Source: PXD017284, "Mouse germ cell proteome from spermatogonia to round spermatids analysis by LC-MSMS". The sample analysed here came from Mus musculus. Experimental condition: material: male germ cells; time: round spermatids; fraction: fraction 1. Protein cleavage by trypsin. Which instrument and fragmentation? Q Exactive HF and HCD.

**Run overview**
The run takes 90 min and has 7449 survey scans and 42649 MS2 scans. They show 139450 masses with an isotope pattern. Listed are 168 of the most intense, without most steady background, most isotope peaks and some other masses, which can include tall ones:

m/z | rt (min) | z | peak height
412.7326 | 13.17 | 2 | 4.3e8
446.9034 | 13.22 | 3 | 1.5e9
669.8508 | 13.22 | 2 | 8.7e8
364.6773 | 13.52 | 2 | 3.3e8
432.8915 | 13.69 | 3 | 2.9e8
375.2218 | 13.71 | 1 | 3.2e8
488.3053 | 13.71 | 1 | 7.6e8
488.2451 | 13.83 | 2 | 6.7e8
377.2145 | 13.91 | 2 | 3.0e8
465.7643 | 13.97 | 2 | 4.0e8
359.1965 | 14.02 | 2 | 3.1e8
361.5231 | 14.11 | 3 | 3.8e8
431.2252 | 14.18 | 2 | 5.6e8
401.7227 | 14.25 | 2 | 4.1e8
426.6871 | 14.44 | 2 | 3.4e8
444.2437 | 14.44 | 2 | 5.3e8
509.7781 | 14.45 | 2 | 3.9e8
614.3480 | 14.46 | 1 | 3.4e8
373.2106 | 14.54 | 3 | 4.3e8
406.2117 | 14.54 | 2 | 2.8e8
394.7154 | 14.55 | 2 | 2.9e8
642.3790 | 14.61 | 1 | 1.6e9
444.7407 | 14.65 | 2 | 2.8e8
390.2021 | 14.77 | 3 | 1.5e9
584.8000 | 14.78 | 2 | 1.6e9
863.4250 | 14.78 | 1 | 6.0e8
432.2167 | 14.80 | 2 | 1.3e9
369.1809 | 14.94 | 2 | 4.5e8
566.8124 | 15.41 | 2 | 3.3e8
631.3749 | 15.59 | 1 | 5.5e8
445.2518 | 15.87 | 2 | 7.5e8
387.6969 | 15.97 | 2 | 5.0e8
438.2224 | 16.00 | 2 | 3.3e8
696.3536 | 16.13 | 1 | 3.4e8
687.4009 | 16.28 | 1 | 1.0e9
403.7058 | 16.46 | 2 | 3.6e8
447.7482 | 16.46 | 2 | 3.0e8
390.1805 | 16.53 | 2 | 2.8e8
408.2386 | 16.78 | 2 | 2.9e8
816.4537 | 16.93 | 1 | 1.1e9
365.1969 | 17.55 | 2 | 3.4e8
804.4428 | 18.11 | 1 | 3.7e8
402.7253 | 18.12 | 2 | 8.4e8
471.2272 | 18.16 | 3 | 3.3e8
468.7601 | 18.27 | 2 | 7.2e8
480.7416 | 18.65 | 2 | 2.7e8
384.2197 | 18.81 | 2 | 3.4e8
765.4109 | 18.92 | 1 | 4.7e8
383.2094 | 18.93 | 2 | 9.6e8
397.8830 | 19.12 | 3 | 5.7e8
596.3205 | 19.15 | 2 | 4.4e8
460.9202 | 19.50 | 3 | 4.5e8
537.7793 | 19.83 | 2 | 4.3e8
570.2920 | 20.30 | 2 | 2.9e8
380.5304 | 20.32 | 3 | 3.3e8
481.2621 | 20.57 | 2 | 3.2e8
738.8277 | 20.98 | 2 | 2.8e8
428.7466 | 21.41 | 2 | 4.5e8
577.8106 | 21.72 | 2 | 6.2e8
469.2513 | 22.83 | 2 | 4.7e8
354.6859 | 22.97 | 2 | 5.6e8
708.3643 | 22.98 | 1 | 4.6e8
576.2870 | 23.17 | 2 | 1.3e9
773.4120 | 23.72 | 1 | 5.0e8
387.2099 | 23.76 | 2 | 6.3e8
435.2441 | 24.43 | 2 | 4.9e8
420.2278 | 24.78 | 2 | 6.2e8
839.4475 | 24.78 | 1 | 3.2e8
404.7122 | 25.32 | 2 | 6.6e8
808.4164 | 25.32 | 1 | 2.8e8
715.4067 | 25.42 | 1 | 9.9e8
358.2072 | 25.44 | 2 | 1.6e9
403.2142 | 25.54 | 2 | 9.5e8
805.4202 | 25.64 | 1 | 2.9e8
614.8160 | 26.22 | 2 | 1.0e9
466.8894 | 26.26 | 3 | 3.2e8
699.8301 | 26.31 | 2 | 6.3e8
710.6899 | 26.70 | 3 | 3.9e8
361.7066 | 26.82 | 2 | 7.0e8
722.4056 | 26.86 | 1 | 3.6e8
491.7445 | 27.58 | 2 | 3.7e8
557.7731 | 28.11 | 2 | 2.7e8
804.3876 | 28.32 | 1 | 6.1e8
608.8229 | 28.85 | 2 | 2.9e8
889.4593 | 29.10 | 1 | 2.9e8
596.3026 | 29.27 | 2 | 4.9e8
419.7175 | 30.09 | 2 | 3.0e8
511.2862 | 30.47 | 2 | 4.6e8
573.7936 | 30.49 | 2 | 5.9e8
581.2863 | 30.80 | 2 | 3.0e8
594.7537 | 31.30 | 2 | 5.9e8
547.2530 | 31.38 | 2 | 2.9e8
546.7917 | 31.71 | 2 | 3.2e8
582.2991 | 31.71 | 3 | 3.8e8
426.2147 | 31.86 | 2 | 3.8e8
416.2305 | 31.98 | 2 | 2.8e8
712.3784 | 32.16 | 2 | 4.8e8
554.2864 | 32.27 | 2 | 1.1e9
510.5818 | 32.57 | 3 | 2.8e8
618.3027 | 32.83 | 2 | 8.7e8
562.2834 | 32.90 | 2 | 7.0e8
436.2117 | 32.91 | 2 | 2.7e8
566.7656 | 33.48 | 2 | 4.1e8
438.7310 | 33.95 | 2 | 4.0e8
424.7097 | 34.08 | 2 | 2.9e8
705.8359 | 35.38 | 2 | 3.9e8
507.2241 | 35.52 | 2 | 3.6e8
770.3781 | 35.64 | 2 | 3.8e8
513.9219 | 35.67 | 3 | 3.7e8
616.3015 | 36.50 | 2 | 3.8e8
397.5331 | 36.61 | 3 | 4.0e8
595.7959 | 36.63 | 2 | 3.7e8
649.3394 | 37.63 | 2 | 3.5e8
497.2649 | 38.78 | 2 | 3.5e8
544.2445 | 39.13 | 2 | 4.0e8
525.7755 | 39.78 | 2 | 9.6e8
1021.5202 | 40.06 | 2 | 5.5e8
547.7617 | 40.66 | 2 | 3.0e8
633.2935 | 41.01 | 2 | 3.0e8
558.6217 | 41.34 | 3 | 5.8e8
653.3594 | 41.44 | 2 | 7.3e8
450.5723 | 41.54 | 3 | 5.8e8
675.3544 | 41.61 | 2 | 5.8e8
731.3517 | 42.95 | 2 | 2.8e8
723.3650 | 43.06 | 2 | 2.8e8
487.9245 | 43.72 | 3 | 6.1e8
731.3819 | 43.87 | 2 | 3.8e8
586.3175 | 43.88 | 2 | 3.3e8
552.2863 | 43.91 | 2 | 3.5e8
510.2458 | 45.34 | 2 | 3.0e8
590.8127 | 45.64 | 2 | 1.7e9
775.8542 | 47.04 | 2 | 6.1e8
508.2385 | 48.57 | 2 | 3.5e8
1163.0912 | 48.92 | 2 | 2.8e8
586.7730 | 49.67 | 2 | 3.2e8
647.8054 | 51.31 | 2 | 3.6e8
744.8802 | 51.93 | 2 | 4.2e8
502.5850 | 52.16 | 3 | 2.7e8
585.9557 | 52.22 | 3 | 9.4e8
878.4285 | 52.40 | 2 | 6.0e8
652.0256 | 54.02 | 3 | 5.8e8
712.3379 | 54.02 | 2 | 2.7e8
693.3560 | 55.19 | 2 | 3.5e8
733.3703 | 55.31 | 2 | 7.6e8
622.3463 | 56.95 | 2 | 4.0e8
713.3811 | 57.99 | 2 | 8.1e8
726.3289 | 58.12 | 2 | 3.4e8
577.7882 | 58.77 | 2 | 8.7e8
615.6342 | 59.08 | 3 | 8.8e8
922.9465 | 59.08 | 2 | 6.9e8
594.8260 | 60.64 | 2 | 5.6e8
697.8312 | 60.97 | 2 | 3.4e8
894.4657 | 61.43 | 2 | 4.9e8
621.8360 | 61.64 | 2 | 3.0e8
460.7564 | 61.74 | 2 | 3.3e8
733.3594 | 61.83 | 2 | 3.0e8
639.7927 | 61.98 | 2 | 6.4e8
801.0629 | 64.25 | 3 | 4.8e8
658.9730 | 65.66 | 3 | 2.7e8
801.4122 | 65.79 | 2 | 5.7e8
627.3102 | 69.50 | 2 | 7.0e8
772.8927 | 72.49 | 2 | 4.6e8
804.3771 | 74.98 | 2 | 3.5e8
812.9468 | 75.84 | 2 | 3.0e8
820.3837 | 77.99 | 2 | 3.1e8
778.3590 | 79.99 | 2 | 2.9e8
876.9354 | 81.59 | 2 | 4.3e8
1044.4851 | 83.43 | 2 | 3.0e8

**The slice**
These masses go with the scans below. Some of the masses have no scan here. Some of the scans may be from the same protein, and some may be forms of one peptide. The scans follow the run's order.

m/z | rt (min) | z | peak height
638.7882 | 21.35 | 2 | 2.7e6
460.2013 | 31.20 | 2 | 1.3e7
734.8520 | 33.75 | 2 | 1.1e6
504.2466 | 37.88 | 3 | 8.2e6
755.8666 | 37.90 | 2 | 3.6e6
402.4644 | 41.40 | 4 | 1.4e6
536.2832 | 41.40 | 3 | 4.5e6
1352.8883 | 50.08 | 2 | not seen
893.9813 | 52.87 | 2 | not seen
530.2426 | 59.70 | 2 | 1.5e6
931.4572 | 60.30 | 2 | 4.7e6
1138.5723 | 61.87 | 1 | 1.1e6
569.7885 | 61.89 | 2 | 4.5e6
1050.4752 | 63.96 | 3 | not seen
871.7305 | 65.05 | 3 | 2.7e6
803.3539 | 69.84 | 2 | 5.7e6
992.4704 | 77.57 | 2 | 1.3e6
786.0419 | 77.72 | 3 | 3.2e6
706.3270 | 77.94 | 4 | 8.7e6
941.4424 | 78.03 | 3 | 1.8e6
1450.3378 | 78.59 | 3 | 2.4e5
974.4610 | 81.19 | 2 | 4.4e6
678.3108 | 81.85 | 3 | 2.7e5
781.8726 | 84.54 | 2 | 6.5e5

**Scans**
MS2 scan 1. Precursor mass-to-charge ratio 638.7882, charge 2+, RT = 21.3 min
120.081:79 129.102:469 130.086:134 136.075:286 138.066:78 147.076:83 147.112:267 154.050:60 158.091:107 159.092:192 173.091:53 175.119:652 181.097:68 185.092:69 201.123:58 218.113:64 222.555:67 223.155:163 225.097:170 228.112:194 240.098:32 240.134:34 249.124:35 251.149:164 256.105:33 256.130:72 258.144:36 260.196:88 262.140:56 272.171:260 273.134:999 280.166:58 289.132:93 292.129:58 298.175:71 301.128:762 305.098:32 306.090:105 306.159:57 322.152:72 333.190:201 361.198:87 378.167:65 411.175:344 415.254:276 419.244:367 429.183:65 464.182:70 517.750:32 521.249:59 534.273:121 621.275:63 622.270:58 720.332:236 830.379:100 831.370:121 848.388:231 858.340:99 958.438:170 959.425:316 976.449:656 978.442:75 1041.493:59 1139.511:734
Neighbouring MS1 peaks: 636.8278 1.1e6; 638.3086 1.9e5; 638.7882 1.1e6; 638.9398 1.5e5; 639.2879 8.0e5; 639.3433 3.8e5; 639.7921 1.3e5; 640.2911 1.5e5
Best match: HYQQGEDIMR
Reliability: secure
Annotation: 136.075 -> immonium Y | 158.091 -> y1-NH3+ | 175.119 -> y1+ | 273.134 -> a2+ | 289.132 -> y2-NH3+ | 292.129 -> int. YQ | 301.128 -> b2+ | 306.159 -> y2+ | 411.175 -> b3-H2O+ | 419.244 -> y3+ | 429.183 -> b3+ | 534.273 -> y4+ | 720.332 -> y6+ | 830.379 -> y7-H2O+ | 831.370 -> y7-NH3+ | 848.388 -> y7+ | 858.340 -> b7+ | 958.438 -> y8-H2O+ | 959.425 -> y8-NH3+ | 976.449 -> y8+ | 1139.511 -> y9+

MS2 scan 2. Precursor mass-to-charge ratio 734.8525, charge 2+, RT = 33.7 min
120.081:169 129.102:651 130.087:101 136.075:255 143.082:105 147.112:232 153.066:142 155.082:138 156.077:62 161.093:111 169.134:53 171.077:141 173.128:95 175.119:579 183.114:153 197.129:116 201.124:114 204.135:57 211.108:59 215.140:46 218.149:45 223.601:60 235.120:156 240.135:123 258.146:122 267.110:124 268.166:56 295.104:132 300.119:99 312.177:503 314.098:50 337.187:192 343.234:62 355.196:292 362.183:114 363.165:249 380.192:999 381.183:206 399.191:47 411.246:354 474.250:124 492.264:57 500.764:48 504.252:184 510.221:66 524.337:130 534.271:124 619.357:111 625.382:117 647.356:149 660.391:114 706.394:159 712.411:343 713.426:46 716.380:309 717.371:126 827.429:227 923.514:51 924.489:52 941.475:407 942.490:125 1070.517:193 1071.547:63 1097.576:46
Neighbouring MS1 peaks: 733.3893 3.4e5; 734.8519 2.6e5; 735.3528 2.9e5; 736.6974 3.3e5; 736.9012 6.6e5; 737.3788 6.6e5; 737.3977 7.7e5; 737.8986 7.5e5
Best match: [Gln->pyro-Glu]-QVSTENDSTLVHR
Reliability: secure
Annotation: 175.119 -> y1+ | 183.114 -> a2+ | 211.108 -> b2+ | 312.177 -> y2+ | 381.183 -> b4-H2O+ | 399.191 -> b4+ | 411.246 -> y3+ | 510.221 -> b5-H2O+ | 524.337 -> y4+ | 625.382 -> y5+ | 712.411 -> y6+ | 827.429 -> y7+ | 941.475 -> y8+ | 1070.517 -> y9+

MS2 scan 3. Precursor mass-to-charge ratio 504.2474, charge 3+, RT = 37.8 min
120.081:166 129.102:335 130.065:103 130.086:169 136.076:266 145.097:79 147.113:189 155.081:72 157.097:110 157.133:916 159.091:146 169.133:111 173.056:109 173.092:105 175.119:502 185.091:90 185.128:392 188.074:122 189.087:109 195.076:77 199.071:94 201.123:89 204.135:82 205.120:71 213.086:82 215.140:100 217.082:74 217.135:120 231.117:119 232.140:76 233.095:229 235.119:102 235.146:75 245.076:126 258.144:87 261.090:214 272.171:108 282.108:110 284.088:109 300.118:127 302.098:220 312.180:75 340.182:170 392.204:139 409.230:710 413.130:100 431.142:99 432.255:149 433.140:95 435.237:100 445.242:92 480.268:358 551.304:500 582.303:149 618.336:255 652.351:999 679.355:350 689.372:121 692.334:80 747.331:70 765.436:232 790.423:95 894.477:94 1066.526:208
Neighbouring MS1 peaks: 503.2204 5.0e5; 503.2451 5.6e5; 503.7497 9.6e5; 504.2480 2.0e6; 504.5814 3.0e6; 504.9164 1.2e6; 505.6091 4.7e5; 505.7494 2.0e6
Best match: ALMEGDEITAAPHR
Reliability: secure
Annotation: 145.097 -> int. TA-CO | 155.081 -> int. TA-H2O | 157.133 -> a2+ | 173.056 -> int. GD | 173.092 -> int. TA | 175.119 -> y1+ | 185.128 -> b2+ | 205.120 -> y3++ | 215.140 -> int. IT | 217.082 -> int. DE-CO | 233.095 -> int. ME-CO | 235.119 -> int. PH | 245.076 -> int. DE | 261.090 -> int. ME | 284.088 -> int. EGD-H2O | 302.098 -> int. EGD | 312.180 -> y2+ | 392.204 -> y3-NH3+ | 409.230 -> y3+ | 431.142 -> int. EGDE | 433.140 -> int. MEGD | 480.268 -> y4+ | 551.304 -> y5+ | 652.351 -> y6+ | 765.436 -> y7+ | 894.477 -> y8+ | 1066.526 -> y10+

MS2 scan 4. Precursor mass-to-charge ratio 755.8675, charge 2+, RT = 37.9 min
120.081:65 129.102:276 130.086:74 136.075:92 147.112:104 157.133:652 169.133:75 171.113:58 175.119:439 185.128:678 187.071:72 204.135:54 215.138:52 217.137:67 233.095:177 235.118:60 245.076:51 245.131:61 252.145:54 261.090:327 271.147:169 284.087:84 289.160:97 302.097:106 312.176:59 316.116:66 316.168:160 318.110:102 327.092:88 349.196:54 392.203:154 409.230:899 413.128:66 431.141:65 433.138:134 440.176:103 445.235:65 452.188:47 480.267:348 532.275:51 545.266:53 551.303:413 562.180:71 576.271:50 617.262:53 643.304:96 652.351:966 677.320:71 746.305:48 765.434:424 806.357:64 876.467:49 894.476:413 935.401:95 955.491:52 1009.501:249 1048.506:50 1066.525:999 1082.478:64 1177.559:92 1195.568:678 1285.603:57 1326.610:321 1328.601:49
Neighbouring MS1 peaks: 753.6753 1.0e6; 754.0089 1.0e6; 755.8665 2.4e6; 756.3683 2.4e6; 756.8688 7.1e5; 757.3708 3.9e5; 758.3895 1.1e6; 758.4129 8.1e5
The same neutral mass as scan 3, at another charge and at about the same time. Recurring here: that scan's y2+, y3+, y4+, y5+, y6+, y7+, y8+ and y10+.
Best match: ALMEGDEITAAPHR
Reliability: secure
Annotation: 157.133 -> a2+ | 175.119 -> y1+ | 185.128 -> b2+ | 187.071 -> int. EG | 215.138 -> int. IT | 217.137 -> int. LM-CO | 233.095 -> int. ME-CO | 235.118 -> int. PH | 245.076 -> int. DE | 245.131 -> int. LM | 261.090 -> int. ME | 284.087 -> int. EGD-H2O | 302.097 -> int. EGD | 312.176 -> y2+ | 316.168 -> b3+ | 318.110 -> int. MEG | 392.203 -> y3-NH3+ | 409.230 -> y3+ | 431.141 -> int. EGDE | 433.138 -> int. MEGD | 480.267 -> y4+ | 551.303 -> y5+ | 617.262 -> b6+ | 652.351 -> y6+ | 746.305 -> b7+ | 765.434 -> y7+ | 876.467 -> y8-H2O+ | 894.476 -> y8+ | 1009.501 -> y9+ | 1048.506 -> y10-H2O+ | 1066.525 -> y10+ | 1177.559 -> y11-H2O+ | 1195.568 -> y11+ | 1326.610 -> y12+
Probably co-isolated: LGEEFEETTADNR, charge 2, m/z 755.83; its peaks: 171.113 -> b2+ | 289.160 -> y2+ | 576.271 -> y5+ | 677.320 -> y6+ | 806.357 -> y7+ | 935.401 -> b8+ | 1082.478 -> y9+

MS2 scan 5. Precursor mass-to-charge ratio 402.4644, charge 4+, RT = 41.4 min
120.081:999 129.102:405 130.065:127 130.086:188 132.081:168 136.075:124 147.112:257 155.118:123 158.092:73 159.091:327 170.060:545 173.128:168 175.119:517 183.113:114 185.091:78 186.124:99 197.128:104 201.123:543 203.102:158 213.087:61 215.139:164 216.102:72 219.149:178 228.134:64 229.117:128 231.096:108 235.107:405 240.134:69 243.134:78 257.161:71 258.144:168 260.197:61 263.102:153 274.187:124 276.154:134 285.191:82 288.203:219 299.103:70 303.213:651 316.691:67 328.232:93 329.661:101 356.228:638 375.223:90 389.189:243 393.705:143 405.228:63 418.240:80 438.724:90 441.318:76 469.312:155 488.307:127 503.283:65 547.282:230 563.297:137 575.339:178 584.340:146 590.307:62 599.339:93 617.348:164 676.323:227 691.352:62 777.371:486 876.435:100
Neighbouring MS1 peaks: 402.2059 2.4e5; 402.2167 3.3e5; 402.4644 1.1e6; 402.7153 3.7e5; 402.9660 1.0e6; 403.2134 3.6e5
Best match: KGVAIN[Deamidated]FVTEEDKR
Reliability: secure
Annotation: 120.081 -> immonium F | 158.092 -> y1-NH3+ | 173.128 -> int. VT-CO | 175.119 -> y1+ | 183.113 -> int. VT-H2O | 186.124 -> b2+ | 201.123 -> int. VT | 203.102 -> int. TE-CO | 213.087 -> int. TE-H2O | 228.134 -> int. GVA | 229.117 -> int. IN[Deamidated] | 231.096 -> int. TE | 235.107 -> int. N[Deamidated]F-CO | 263.102 -> int. N[Deamidated]F | 285.191 -> b3+ | 303.213 -> y2+ | 328.232 -> a4+ | 329.661 -> y5-H2O++ | 356.228 -> b4+ | 389.189 -> y6++ | 418.240 -> y3+ | 438.724 -> y7++ | 441.318 -> a5+ | 469.312 -> b5+ | 547.282 -> y4+ | 584.340 -> b6+ | 676.323 -> y5+ | 777.371 -> y6+ | 876.435 -> y7+

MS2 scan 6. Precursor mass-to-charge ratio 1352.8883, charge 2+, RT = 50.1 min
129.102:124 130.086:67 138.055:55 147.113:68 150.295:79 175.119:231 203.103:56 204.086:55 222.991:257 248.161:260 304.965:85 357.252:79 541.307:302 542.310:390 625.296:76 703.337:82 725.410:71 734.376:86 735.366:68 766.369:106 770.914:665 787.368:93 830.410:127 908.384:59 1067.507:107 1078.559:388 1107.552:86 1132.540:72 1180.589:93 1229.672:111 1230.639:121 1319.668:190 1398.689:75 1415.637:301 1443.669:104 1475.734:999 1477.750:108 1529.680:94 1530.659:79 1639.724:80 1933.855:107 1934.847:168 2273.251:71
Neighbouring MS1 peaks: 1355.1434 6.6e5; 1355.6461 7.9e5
Best match: unassigned

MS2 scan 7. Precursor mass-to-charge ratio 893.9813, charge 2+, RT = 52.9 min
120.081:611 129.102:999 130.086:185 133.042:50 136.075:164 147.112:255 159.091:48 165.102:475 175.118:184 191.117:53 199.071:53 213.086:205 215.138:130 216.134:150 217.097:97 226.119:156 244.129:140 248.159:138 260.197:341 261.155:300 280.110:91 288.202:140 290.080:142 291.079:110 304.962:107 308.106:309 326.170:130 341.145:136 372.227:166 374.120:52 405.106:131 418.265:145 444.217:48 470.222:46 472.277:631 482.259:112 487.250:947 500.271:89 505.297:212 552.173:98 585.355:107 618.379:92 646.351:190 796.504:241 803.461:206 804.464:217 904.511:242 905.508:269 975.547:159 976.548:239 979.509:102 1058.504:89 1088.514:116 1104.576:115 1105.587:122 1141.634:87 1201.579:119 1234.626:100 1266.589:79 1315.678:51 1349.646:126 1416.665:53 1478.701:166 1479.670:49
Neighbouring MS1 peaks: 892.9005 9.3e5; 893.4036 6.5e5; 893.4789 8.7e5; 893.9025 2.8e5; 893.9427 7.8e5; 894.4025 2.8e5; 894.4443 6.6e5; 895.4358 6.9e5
Best match: SKSENVENTVIIPDIK with an M+1 precursor
Reliability: probable
Annotation: 129.102 -> y1-H2O+ | 130.086 -> y1-NH3+ | 147.112 -> y1+ | 216.134 -> b2+ | 260.197 -> y2+ | 472.277 -> y4+ | 585.355 -> y5+ | 1088.514 -> b10+ | 1141.634 -> y10+

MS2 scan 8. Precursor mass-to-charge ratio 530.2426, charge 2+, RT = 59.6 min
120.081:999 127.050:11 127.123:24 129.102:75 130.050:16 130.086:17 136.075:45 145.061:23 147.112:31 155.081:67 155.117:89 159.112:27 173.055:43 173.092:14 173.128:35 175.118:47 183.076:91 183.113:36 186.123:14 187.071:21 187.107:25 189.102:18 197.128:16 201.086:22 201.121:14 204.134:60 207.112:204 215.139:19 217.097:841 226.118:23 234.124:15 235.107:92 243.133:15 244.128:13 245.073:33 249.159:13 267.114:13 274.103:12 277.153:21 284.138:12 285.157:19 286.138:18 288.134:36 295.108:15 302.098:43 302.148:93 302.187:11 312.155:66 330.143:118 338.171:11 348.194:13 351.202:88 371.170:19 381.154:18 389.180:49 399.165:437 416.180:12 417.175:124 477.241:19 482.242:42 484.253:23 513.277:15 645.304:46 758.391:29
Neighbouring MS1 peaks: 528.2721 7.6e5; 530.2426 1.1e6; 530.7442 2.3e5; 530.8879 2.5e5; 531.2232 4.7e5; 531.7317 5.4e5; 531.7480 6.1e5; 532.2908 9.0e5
Best match: DGELYMFGK
Reliability: secure
Annotation: 120.081 -> immonium F | 129.102 -> y1-H2O+ | 130.086 -> y1-NH3+ | 136.075 -> immonium Y | 145.061 -> a2+ | 147.112 -> y1+ | 173.055 -> b2+ | 186.123 -> y2-H2O+ | 187.107 -> y2-NH3+ | 204.134 -> y2+ | 274.103 -> a3+ | 302.098 -> b3+ | 351.202 -> y3+ | 482.242 -> y4+ | 645.304 -> y5+ | 758.391 -> y6+

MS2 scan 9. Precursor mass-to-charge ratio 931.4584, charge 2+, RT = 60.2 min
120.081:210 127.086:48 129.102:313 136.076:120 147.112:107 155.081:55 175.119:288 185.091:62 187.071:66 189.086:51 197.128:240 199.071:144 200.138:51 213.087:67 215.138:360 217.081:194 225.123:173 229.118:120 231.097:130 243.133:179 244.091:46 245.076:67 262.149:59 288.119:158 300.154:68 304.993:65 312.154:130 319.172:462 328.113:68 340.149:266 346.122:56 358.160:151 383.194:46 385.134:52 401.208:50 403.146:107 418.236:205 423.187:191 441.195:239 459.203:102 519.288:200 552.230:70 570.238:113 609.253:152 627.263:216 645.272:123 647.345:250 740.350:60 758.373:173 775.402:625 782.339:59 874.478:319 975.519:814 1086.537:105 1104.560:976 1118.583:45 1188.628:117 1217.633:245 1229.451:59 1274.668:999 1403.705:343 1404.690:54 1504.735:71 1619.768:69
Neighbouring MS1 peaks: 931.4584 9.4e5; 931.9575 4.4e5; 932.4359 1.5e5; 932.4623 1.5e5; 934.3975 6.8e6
Best match: ELDTEGLETVQQTVGSR
Reliability: secure
Annotation: 175.119 -> y1+ | 187.071 -> int. EG | 189.086 -> int. DT-CO | 199.071 -> int. DT-H2O | 213.087 -> int. TE-H2O | 215.138 -> a2+ | 217.081 -> int. DT | 225.123 -> b2-H2O+ | 229.118 -> int. LD | 231.097 -> int. TE | 243.133 -> b2+ | 262.149 -> y2+ | 288.119 -> int. TEG | 300.154 -> int. EGL | 319.172 -> y3+ | 328.113 -> int. DTE-H2O | 340.149 -> b3-H2O+ | 346.122 -> int. DTE | 358.160 -> b3+ | 401.208 -> y4-NH3+ | 403.146 -> int. DTEG | 418.236 -> y4+ | 441.195 -> b4-H2O+ | 459.203 -> b4+ | 519.288 -> y5+ | 570.238 -> b5-H2O+ | 627.263 -> b6-H2O+ | 645.272 -> b6+ | 647.345 -> y6+ | 740.350 -> b7-H2O+ | 758.373 -> y7-NH3+ | 775.402 -> y7+ | 874.478 -> y8+ | 975.519 -> y9+ | 1086.537 -> y10-H2O+ | 1104.560 -> y10+ | 1217.633 -> y11+ | 1274.668 -> y12+ | 1403.705 -> y13+ | 1504.735 -> y14+ | 1619.768 -> y15+

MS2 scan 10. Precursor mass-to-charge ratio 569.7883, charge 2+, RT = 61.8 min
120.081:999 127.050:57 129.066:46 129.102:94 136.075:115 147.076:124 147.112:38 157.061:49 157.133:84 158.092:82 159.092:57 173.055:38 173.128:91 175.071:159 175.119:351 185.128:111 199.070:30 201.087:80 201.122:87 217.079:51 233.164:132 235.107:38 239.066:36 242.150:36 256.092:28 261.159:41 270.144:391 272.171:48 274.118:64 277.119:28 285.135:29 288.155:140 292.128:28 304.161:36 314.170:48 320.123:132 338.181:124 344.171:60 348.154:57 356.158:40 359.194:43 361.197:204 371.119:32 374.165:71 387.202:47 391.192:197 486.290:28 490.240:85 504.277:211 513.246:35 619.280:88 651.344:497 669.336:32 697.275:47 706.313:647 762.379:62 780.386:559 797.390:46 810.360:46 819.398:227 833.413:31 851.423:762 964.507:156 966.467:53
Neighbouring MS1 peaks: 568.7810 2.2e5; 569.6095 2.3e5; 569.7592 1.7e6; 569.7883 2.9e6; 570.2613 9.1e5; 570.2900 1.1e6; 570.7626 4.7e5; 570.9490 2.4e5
Best match: SSLAEFISER
Reliability: secure
Annotation: 120.081 -> immonium F | 147.076 -> a2+ | 157.061 -> b2-H2O+ | 157.133 -> int. LA-CO | 158.092 -> y1-NH3+ | 173.128 -> int. SL-CO | 175.071 -> b2+ | 175.119 -> y1+ | 185.128 -> int. LA | 199.070 -> int. SE-H2O | 201.087 -> int. AE | 201.122 -> int. SL | 217.079 -> int. SE | 233.164 -> int. FI-CO | 261.159 -> int. FI | 270.144 -> b3-H2O+ | 277.119 -> int. EF | 288.155 -> b3+ | 304.161 -> y2+ | 314.170 -> int. LAE | 348.154 -> int. AEF | 359.194 -> b4+ | 374.165 -> y3-NH3+ | 391.192 -> y3+ | 504.277 -> y4+ | 651.344 -> y5+ | 762.379 -> y6-H2O+ | 780.386 -> y6+ | 833.413 -> y7-H2O+ | 851.423 -> y7+ | 964.507 -> y8+

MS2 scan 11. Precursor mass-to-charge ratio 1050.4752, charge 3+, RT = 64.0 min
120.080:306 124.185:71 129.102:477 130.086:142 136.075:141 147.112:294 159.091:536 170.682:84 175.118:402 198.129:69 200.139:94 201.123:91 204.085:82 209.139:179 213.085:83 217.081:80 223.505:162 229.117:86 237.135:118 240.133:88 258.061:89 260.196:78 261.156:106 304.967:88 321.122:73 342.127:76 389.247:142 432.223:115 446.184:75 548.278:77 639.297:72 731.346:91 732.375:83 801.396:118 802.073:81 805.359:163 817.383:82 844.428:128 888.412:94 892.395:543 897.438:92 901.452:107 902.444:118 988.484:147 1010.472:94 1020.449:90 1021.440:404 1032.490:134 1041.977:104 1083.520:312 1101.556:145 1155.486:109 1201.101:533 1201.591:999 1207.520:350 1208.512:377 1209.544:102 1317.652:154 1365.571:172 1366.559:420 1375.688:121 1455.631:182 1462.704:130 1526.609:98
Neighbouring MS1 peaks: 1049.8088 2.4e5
Best match: TSSRPAMIGSLTDGSTETFWESGDEDKNK with an M+3 precursor
Reliability: secure
Annotation: 120.080 -> immonium F | 129.102 -> y1-H2O+ | 130.086 -> y1-NH3+ | 147.112 -> y1+ | 159.091 -> immonium W | 261.156 -> y2+ | 389.247 -> y3+ | 432.223 -> b4+ | 731.346 -> b7+ | 805.359 -> y7+ | 844.428 -> b8+ | 888.412 -> b18-NH3++ | 892.395 -> y8+ | 901.452 -> b9+ | 988.484 -> b10+ | 1021.440 -> y9+ | 1101.556 -> b11+ | 1207.520 -> y10+ | 1317.652 -> b13+ | 1455.631 -> y12+

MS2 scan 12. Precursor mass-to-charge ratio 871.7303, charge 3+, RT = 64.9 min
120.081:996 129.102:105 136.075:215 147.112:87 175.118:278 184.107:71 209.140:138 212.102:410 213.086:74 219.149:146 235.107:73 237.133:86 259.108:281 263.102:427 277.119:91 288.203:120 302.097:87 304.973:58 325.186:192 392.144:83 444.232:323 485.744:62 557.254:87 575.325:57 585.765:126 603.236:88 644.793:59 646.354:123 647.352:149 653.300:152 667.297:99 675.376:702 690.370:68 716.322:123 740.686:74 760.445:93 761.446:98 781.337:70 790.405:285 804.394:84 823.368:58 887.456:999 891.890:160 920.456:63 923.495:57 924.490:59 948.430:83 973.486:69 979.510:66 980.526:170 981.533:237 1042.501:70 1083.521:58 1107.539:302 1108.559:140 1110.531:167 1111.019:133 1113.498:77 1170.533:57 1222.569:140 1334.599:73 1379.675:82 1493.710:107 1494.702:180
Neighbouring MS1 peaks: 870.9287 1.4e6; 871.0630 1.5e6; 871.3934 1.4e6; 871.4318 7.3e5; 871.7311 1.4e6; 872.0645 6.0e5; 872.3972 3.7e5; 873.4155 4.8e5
Best match: no reliable match

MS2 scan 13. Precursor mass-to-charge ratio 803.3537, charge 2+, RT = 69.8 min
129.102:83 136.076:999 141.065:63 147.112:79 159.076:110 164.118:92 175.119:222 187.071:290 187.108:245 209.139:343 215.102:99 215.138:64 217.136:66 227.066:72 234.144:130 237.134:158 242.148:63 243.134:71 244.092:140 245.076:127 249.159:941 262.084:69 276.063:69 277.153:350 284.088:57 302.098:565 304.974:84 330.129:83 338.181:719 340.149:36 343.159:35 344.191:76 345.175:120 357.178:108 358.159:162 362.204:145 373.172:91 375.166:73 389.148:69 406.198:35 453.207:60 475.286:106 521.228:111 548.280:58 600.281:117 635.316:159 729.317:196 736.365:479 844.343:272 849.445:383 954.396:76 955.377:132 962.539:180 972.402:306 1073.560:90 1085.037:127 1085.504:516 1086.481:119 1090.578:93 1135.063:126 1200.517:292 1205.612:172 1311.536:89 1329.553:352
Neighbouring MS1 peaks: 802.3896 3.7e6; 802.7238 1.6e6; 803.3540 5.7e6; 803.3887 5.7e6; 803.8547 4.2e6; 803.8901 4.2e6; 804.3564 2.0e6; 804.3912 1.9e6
Best match: YLEDLQDEFDYR
Reliability: secure
Annotation: 136.076 -> immonium Y | 175.119 -> y1+ | 215.138 -> int. LE-CO | 227.066 -> int. ED-H2O | 242.148 -> int. LQ | 243.134 -> int. LE | 244.092 -> int. QD | 245.076 -> int. ED | 249.159 -> a2+ | 277.153 -> b2+ | 338.181 -> y2+ | 340.149 -> int. LED-H2O | 357.178 -> int. DLQ | 358.159 -> int. LED | 406.198 -> b3+ | 453.207 -> y3+ | 521.228 -> b4+ | 600.281 -> y4+ | 729.317 -> y5+ | 844.343 -> y6+ | 954.396 -> y7-H2O+ | 955.377 -> y7-NH3+ | 972.402 -> y7+ | 1200.517 -> y9+ | 1311.536 -> y10-H2O+ | 1329.553 -> y10+

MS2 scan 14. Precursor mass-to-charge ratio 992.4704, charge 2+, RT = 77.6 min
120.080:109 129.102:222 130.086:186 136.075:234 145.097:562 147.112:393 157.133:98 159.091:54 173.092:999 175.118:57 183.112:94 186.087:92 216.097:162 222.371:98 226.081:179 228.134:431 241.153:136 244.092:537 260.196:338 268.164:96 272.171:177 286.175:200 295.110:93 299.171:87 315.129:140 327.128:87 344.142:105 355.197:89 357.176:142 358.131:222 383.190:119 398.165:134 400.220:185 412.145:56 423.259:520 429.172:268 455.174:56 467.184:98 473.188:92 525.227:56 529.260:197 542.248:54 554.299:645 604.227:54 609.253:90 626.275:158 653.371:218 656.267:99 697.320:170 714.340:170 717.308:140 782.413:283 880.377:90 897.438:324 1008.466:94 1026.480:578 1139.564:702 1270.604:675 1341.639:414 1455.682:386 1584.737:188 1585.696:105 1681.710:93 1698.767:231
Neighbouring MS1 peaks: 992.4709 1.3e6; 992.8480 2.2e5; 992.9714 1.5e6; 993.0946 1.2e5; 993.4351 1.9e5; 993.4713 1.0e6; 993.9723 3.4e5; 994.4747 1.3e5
Best match: TAINENAMLEDEVMYLK
Reliability: secure
Annotation: 129.102 -> y1-H2O+ | 130.086 -> y1-NH3+ | 136.075 -> immonium Y | 145.097 -> a2+ | 147.112 -> y1+ | 173.092 -> b2+ | 186.087 -> int. NA | 216.097 -> int. NE-CO | 226.081 -> int. NE-H2O | 228.134 -> int. IN | 244.092 -> int. NE | 260.196 -> y2+ | 268.164 -> b3-H2O+ | 286.175 -> b3+ | 295.110 -> int. MY | 299.171 -> int. AIN | 315.129 -> int. ENA | 344.142 -> int. DEV | 357.176 -> int. INE | 383.190 -> b4-NH3+ | 400.220 -> b4+ | 423.259 -> y3+ | 429.172 -> int. NENA | 473.188 -> int. EDEV | 529.260 -> b5+ | 554.299 -> y4+ | 626.275 -> b6-NH3+ | 653.371 -> y5+ | 697.320 -> b7-NH3+ | 714.340 -> b7+ | 782.413 -> y6+ | 897.438 -> y7+ | 1008.466 -> y8-H2O+ | 1026.480 -> y8+ | 1139.564 -> y9+ | 1270.604 -> y10+ | 1341.639 -> y11+ | 1455.682 -> y12+ | 1584.737 -> y13+ | 1698.767 -> y14+

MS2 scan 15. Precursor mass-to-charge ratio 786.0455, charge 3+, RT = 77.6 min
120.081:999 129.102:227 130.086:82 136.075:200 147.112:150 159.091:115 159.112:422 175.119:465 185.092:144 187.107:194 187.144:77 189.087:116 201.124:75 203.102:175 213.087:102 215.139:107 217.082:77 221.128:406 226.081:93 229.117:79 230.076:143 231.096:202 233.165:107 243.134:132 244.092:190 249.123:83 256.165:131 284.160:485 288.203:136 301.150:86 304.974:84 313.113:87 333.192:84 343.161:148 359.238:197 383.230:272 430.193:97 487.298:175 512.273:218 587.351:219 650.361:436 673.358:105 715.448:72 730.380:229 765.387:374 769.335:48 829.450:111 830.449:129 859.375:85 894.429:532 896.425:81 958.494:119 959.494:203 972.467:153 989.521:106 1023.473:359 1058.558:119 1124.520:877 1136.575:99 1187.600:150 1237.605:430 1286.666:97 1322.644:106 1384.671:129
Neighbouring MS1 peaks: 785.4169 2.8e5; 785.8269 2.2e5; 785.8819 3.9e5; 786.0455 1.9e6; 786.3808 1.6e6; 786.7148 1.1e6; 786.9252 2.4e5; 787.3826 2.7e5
Best match: SVNESLN[Deamidated]NLFITEEDYQALR
Reliability: uncertain
Runners-up: SVNESLNN[Deamidated]LFITEEDYQALR (uncertain)
The site of the modification is ambiguous.
Annotation under the best match: 120.081 -> immonium F | 136.075 -> immonium Y | 159.112 -> a2+ | 175.119 -> y1+ | 187.107 -> b2+ | 187.144 -> int. IT-CO | 189.087 -> int. ES-CO | 201.124 -> int. SL | 203.102 -> int. TE-CO | 213.087 -> int. TE-H2O | 215.139 -> int. IT | 217.082 -> int. ES | 226.081 -> int. NE-H2O | 229.117 -> int. LN[Deamidated] | 230.076 -> int. N[Deamidated]N | 231.096 -> int. TE | 244.092 -> int. NE | 288.203 -> y2+ | 301.150 -> b3+ | 343.161 -> int. VNE | 359.238 -> y3+ | 430.193 -> b4+ | 487.298 -> y4+ | 650.361 -> y5+ | 765.387 -> y6+ | 859.375 -> b8+ | 894.429 -> y7+ | 972.467 -> b9+ | 1023.473 -> y8+ | 1124.520 -> y9+ | 1237.605 -> y10+ | 1384.671 -> y11+

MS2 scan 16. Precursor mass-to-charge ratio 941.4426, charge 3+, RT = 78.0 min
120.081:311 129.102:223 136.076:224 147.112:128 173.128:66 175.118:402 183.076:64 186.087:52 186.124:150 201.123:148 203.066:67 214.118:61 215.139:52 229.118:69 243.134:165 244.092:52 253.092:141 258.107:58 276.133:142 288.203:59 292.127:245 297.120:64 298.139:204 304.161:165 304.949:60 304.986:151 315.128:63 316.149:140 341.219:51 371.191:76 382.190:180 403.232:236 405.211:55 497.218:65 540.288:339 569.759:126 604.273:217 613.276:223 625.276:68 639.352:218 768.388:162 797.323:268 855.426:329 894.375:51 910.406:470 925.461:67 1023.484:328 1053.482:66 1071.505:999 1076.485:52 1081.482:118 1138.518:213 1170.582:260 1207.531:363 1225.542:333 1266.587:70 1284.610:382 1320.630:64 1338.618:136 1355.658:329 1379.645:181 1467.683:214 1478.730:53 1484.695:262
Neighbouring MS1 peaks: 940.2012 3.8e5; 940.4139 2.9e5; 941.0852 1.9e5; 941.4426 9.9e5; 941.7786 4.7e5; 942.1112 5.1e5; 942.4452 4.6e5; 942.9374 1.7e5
Best match: MIHDQGDLIDSIEANVESSEVHVER
Reliability: secure
Annotation: 173.128 -> int. SI-CO | 175.118 -> y1+ | 186.087 -> int. QG | 186.124 -> int. NV-CO | 201.123 -> int. SI | 203.066 -> int. DS | 214.118 -> int. NV | 215.139 -> int. IE-CO | 229.118 -> int. DL | 243.134 -> int. IE | 244.092 -> int. DQ | 253.092 -> int. HD | 297.120 -> int. EAN-H2O | 298.139 -> int. IDS-H2O | 304.161 -> y2+ | 315.128 -> int. EAN | 316.149 -> int. IDS | 382.190 -> b3+ | 403.232 -> y3+ | 497.218 -> b4+ | 540.288 -> y4+ | 569.759 -> b10++ | 604.273 -> b11-H2O++ | 613.276 -> b11++ | 625.276 -> b5+ | 639.352 -> y5+ | 768.388 -> y6+ | 797.323 -> b7+ | 855.426 -> y7+ | 910.406 -> b8+ | 1023.484 -> b9+ | 1053.482 -> y9-H2O+ | 1071.505 -> y9+ | 1138.518 -> b10+ | 1170.582 -> y10+ | 1207.531 -> b11-H2O+ | 1225.542 -> b11+ | 1266.587 -> y11-H2O+ | 1284.610 -> y11+ | 1320.630 -> b12-H2O+ | 1338.618 -> b12+ | 1355.658 -> y12+ | 1467.683 -> b13+ | 1484.695 -> y13+

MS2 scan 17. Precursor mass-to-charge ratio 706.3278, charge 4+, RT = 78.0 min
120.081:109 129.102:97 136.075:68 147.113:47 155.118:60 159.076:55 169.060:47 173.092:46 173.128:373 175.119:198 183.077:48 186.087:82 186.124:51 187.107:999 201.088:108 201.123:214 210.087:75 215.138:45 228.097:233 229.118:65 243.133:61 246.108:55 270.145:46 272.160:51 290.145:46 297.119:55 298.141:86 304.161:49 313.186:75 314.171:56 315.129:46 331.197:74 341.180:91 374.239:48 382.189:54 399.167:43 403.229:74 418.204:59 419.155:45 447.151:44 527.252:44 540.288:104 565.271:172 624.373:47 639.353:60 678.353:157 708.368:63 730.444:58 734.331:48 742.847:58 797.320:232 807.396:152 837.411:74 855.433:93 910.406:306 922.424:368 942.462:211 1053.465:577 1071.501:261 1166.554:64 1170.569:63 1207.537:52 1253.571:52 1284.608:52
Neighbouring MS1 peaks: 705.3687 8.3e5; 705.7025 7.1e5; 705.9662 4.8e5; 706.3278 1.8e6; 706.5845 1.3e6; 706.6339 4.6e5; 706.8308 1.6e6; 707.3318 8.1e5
Same neutral mass as scan 16, at another charge and at about the same time. The peaks in common include that scan's y2+, y3+, y4+, y5+, y7+, y9+, y10+ and y11+.
Best match: MIHDQGDLIDSIEANVESSEVHVER
Reliability: probable
Annotation: 175.119 -> y1+ | 297.119 -> int. EAN-H2O | 304.161 -> y2+ | 314.171 -> int. IEA | 315.129 -> int. EAN | 382.189 -> b3+ | 399.167 -> b7++ | 403.229 -> y3+ | 527.252 -> y9-H2O++ | 540.288 -> y4+ | 639.353 -> y5+ | 734.331 -> b13++ | 742.847 -> y13++ | 797.320 -> b7+ | 837.411 -> y7-H2O+ | 855.433 -> y7+ | 910.406 -> b8+ | 942.462 -> y8+ | 1071.501 -> y9+ | 1170.569 -> y10+ | 1207.537 -> b11-H2O+ | 1284.608 -> y11+

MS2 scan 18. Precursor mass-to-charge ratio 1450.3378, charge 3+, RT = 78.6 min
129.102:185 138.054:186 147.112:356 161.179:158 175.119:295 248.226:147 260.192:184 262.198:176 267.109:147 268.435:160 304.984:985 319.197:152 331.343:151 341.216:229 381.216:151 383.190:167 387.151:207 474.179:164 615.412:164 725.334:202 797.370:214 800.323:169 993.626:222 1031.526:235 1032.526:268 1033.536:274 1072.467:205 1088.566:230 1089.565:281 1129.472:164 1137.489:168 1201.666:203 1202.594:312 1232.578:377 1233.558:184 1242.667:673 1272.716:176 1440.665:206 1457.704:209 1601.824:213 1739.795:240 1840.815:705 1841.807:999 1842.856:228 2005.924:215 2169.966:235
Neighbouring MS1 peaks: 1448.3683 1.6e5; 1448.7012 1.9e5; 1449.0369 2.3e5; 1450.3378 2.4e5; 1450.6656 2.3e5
Best match: QREEQLVSFDSHEEWNQMQSQEEEAAITEQDLELIK with an M+2 precursor
Reliability: favoured
Annotation: 129.102 -> y1-H2O+ | 147.112 -> y1+ | 260.192 -> y2+ | 615.412 -> y5+ | 1088.566 -> y9+ | 1089.565 -> y9+ iso1 | 1137.489 -> b18++ | 1201.666 -> y10+ | 1232.578 -> b10+ | 1272.716 -> y11+ | 1601.824 -> y14+

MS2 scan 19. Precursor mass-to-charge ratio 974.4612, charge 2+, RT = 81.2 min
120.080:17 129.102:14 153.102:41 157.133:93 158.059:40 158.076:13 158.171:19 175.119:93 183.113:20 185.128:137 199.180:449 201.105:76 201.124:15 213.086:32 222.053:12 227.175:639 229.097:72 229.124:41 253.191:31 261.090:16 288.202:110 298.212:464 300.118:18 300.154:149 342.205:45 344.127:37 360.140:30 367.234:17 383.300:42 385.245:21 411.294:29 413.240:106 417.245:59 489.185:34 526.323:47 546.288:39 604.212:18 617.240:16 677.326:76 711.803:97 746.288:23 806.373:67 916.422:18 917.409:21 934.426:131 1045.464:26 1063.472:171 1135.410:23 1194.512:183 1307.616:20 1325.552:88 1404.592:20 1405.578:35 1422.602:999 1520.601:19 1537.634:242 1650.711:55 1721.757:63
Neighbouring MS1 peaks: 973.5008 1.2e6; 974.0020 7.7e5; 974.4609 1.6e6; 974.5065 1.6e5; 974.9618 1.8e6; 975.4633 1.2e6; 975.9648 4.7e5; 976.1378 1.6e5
Best match: LLALDPMMEQEMEEIR
Reliability: secure
Annotation: 157.133 -> int. LA-CO | 175.119 -> y1+ | 185.128 -> int. LA | 199.180 -> a2+ | 213.086 -> int. DP | 227.175 -> b2+ | 261.090 -> int. ME | 288.202 -> y2+ | 298.212 -> b3+ | 300.154 -> int. ALD | 344.127 -> int. DPM | 360.140 -> int. PMM | 383.300 -> a4+ | 411.294 -> b4+ | 413.240 -> int. LALD | 417.245 -> y3+ | 489.185 -> int. PMME | 526.323 -> b5+ | 546.288 -> y4+ | 617.240 -> int. PMMEQ | 677.326 -> y5+ | 711.803 -> y11++ | 746.288 -> int. PMMEQE | 806.373 -> y6+ | 916.422 -> y7-H2O+ | 917.409 -> y7-NH3+ | 934.426 -> y7+ | 1045.464 -> y8-H2O+ | 1063.472 -> y8+ | 1194.512 -> y9+ | 1325.552 -> y10+ | 1404.592 -> y11-H2O+ | 1405.578 -> y11-NH3+ | 1422.602 -> y11+ | 1520.601 -> y12-NH3+ | 1537.634 -> y12+ | 1650.711 -> y13+ | 1721.757 -> y14+

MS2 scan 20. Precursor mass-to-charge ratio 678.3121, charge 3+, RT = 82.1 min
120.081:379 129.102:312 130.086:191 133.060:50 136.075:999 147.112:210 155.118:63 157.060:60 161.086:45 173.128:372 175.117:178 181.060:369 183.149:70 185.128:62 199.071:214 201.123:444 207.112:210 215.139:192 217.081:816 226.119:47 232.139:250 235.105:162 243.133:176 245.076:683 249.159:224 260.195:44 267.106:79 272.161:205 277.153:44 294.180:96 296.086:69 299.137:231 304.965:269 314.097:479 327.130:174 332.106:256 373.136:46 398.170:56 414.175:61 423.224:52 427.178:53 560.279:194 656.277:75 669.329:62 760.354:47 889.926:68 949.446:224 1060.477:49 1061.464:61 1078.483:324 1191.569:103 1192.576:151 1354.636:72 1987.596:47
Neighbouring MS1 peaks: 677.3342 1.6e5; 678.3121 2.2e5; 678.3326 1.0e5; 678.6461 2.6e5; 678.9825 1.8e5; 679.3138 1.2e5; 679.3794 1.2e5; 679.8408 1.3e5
Best match: DESLAYYIENQFHEFK
Reliability: secure
Annotation: 120.081 -> immonium F | 129.102 -> y1-H2O+ | 130.086 -> y1-NH3+ | 136.075 -> immonium Y | 147.112 -> y1+ | 173.128 -> int. SL-CO | 185.128 -> int. LA | 201.123 -> int. SL | 207.112 -> int. AY-CO | 215.139 -> int. IE-CO | 217.081 -> a2+ | 235.105 -> int. AY | 243.133 -> int. IE | 245.076 -> b2+ | 267.106 -> int. HE | 272.161 -> int. SLA | 277.153 -> y2-NH3+ | 294.180 -> y2+ | 299.137 -> int. YY-CO | 314.097 -> b3-H2O+ | 327.130 -> int. YY | 332.106 -> b3+ | 398.170 -> int. AYY | 414.175 -> int. FHE | 423.224 -> y3+ | 427.178 -> b4-H2O+ | 560.279 -> y4+ | 949.446 -> y7+ | 1060.477 -> y8-H2O+ | 1061.464 -> y8-NH3+ | 1078.483 -> y8+ | 1191.569 -> y9+ | 1192.576 -> y9+ iso1 | 1354.636 -> y10+

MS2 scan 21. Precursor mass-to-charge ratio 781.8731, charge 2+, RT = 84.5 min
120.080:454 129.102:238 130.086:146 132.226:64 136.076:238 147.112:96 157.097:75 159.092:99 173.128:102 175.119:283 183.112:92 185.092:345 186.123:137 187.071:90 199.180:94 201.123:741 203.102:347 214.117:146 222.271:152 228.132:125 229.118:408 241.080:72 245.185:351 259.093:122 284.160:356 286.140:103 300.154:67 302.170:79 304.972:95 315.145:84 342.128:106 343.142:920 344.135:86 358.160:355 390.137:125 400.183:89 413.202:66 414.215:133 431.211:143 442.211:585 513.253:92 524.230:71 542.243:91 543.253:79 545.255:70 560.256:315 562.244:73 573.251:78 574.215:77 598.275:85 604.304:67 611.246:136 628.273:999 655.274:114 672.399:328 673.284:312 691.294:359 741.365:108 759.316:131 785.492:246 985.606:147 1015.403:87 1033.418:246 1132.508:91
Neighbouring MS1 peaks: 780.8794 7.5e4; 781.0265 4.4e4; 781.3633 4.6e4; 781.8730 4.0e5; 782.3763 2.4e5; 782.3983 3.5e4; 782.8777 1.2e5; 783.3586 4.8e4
Best match: TTVEEMPMNVADLI
Reliability: secure
Annotation: 185.092 -> b2-H2O+ | 203.102 -> b2+ | 245.185 -> y2+ | 284.160 -> b3-H2O+ | 286.140 -> int. VAD | 300.154 -> int. ADL | 302.170 -> b3+ | 343.142 -> int. PMN | 358.160 -> int. VEE | 400.183 -> int. NVAD | 413.202 -> b4-H2O+ | 431.211 -> b4+ | 442.211 -> int. PMNV | 542.243 -> b5-H2O+ | 560.256 -> b5+ | 628.273 -> int. PMNVAD | 673.284 -> b6-H2O+ | 691.294 -> b6+

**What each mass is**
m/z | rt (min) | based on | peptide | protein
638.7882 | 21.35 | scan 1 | HYQQGEDIMR | RIKEN cDNA 4921504E06 gene (Q8CET2)
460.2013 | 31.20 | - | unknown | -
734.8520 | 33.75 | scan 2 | [Gln->pyro-Glu]-QVSTENDSTLVHR | Mycbp2
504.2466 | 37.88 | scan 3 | ALMEGDEITAAPHR | Cfap410
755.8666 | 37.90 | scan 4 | ALMEGDEITAAPHR | Cfap410
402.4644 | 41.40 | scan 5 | KGVAIN[Deamidated]FVTEEDKR | Eif4a2
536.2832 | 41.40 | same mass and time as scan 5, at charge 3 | KGVAIN[Deamidated]FVTEEDKR | Eif4a2
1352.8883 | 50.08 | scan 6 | unknown | -
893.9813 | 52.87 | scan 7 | SKSENVENTVIIPDIK with an M+1 precursor | Mycbp2
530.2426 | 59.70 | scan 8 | DGELYMFGK | Mycbp2
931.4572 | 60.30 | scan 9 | ELDTEGLETVQQTVGSR | Cfap410
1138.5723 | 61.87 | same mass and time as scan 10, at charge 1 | SSLAEFISER | Pigu
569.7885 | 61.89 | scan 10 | SSLAEFISER | Pigu
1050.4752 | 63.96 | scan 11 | TSSRPAMIGSLTDGSTETFWESGDEDKNK with an M+3 precursor | Mycbp2
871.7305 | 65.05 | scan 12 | unknown | -
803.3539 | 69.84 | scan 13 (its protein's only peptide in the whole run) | YLEDLQDEFDYR | Stat4 (rests on one peptide)
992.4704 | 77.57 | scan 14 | TAINENAMLEDEVMYLK | RIKEN cDNA 4921504E06 gene (Q8CET2)
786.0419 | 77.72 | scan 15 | SVNESLN[Deamidated]NLFITEEDYQALR (site uncertain) | Cltc
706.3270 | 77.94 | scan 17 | MIHDQGDLIDSIEANVESSEVHVER | Stx12
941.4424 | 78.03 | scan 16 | MIHDQGDLIDSIEANVESSEVHVER | Stx12
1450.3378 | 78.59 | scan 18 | QREEQLVSFDSHEEWNQMQSQEEEAAITEQDLELIK with an M+2 precursor (uncertain) | Stx12, if the peptide is right
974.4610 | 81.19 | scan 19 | LLALDPMMEQEMEEIR | Stk4
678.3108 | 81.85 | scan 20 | DESLAYYIENQFHEFK | Tfrc
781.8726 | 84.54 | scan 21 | TTVEEMPMNVADLI | Eif4a2

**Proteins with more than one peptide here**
- Scans 1 and 14: 2 peptides of RIKEN cDNA 4921504E06 gene (4921504E06Rik, Q8CET2). These scans cover residues 121-130 and 242-258 of its 560 residues.
- Scans 2, 7, 8 and 11: 4 peptides of E3 ubiquitin-protein ligase MYCBP2 (Mycbp2, Q7TPH6). These scans cover residues 125-140, 656-664, 1619-1631 and 3821-3849 of its 4749 residues.
- Scans 3, 4 and 9: 2 peptides of Cilia- and flagella-associated protein 410 (Cfap410, Q8C6G1). These scans cover residues 134-147 and 219-235 of its 249 residues.
- Scans 5 and 21: 2 peptides of Eukaryotic initiation factor 4A-II (Eif4a2, P10630). These scans cover residues 370-383 and 394-407 of its 407 residues.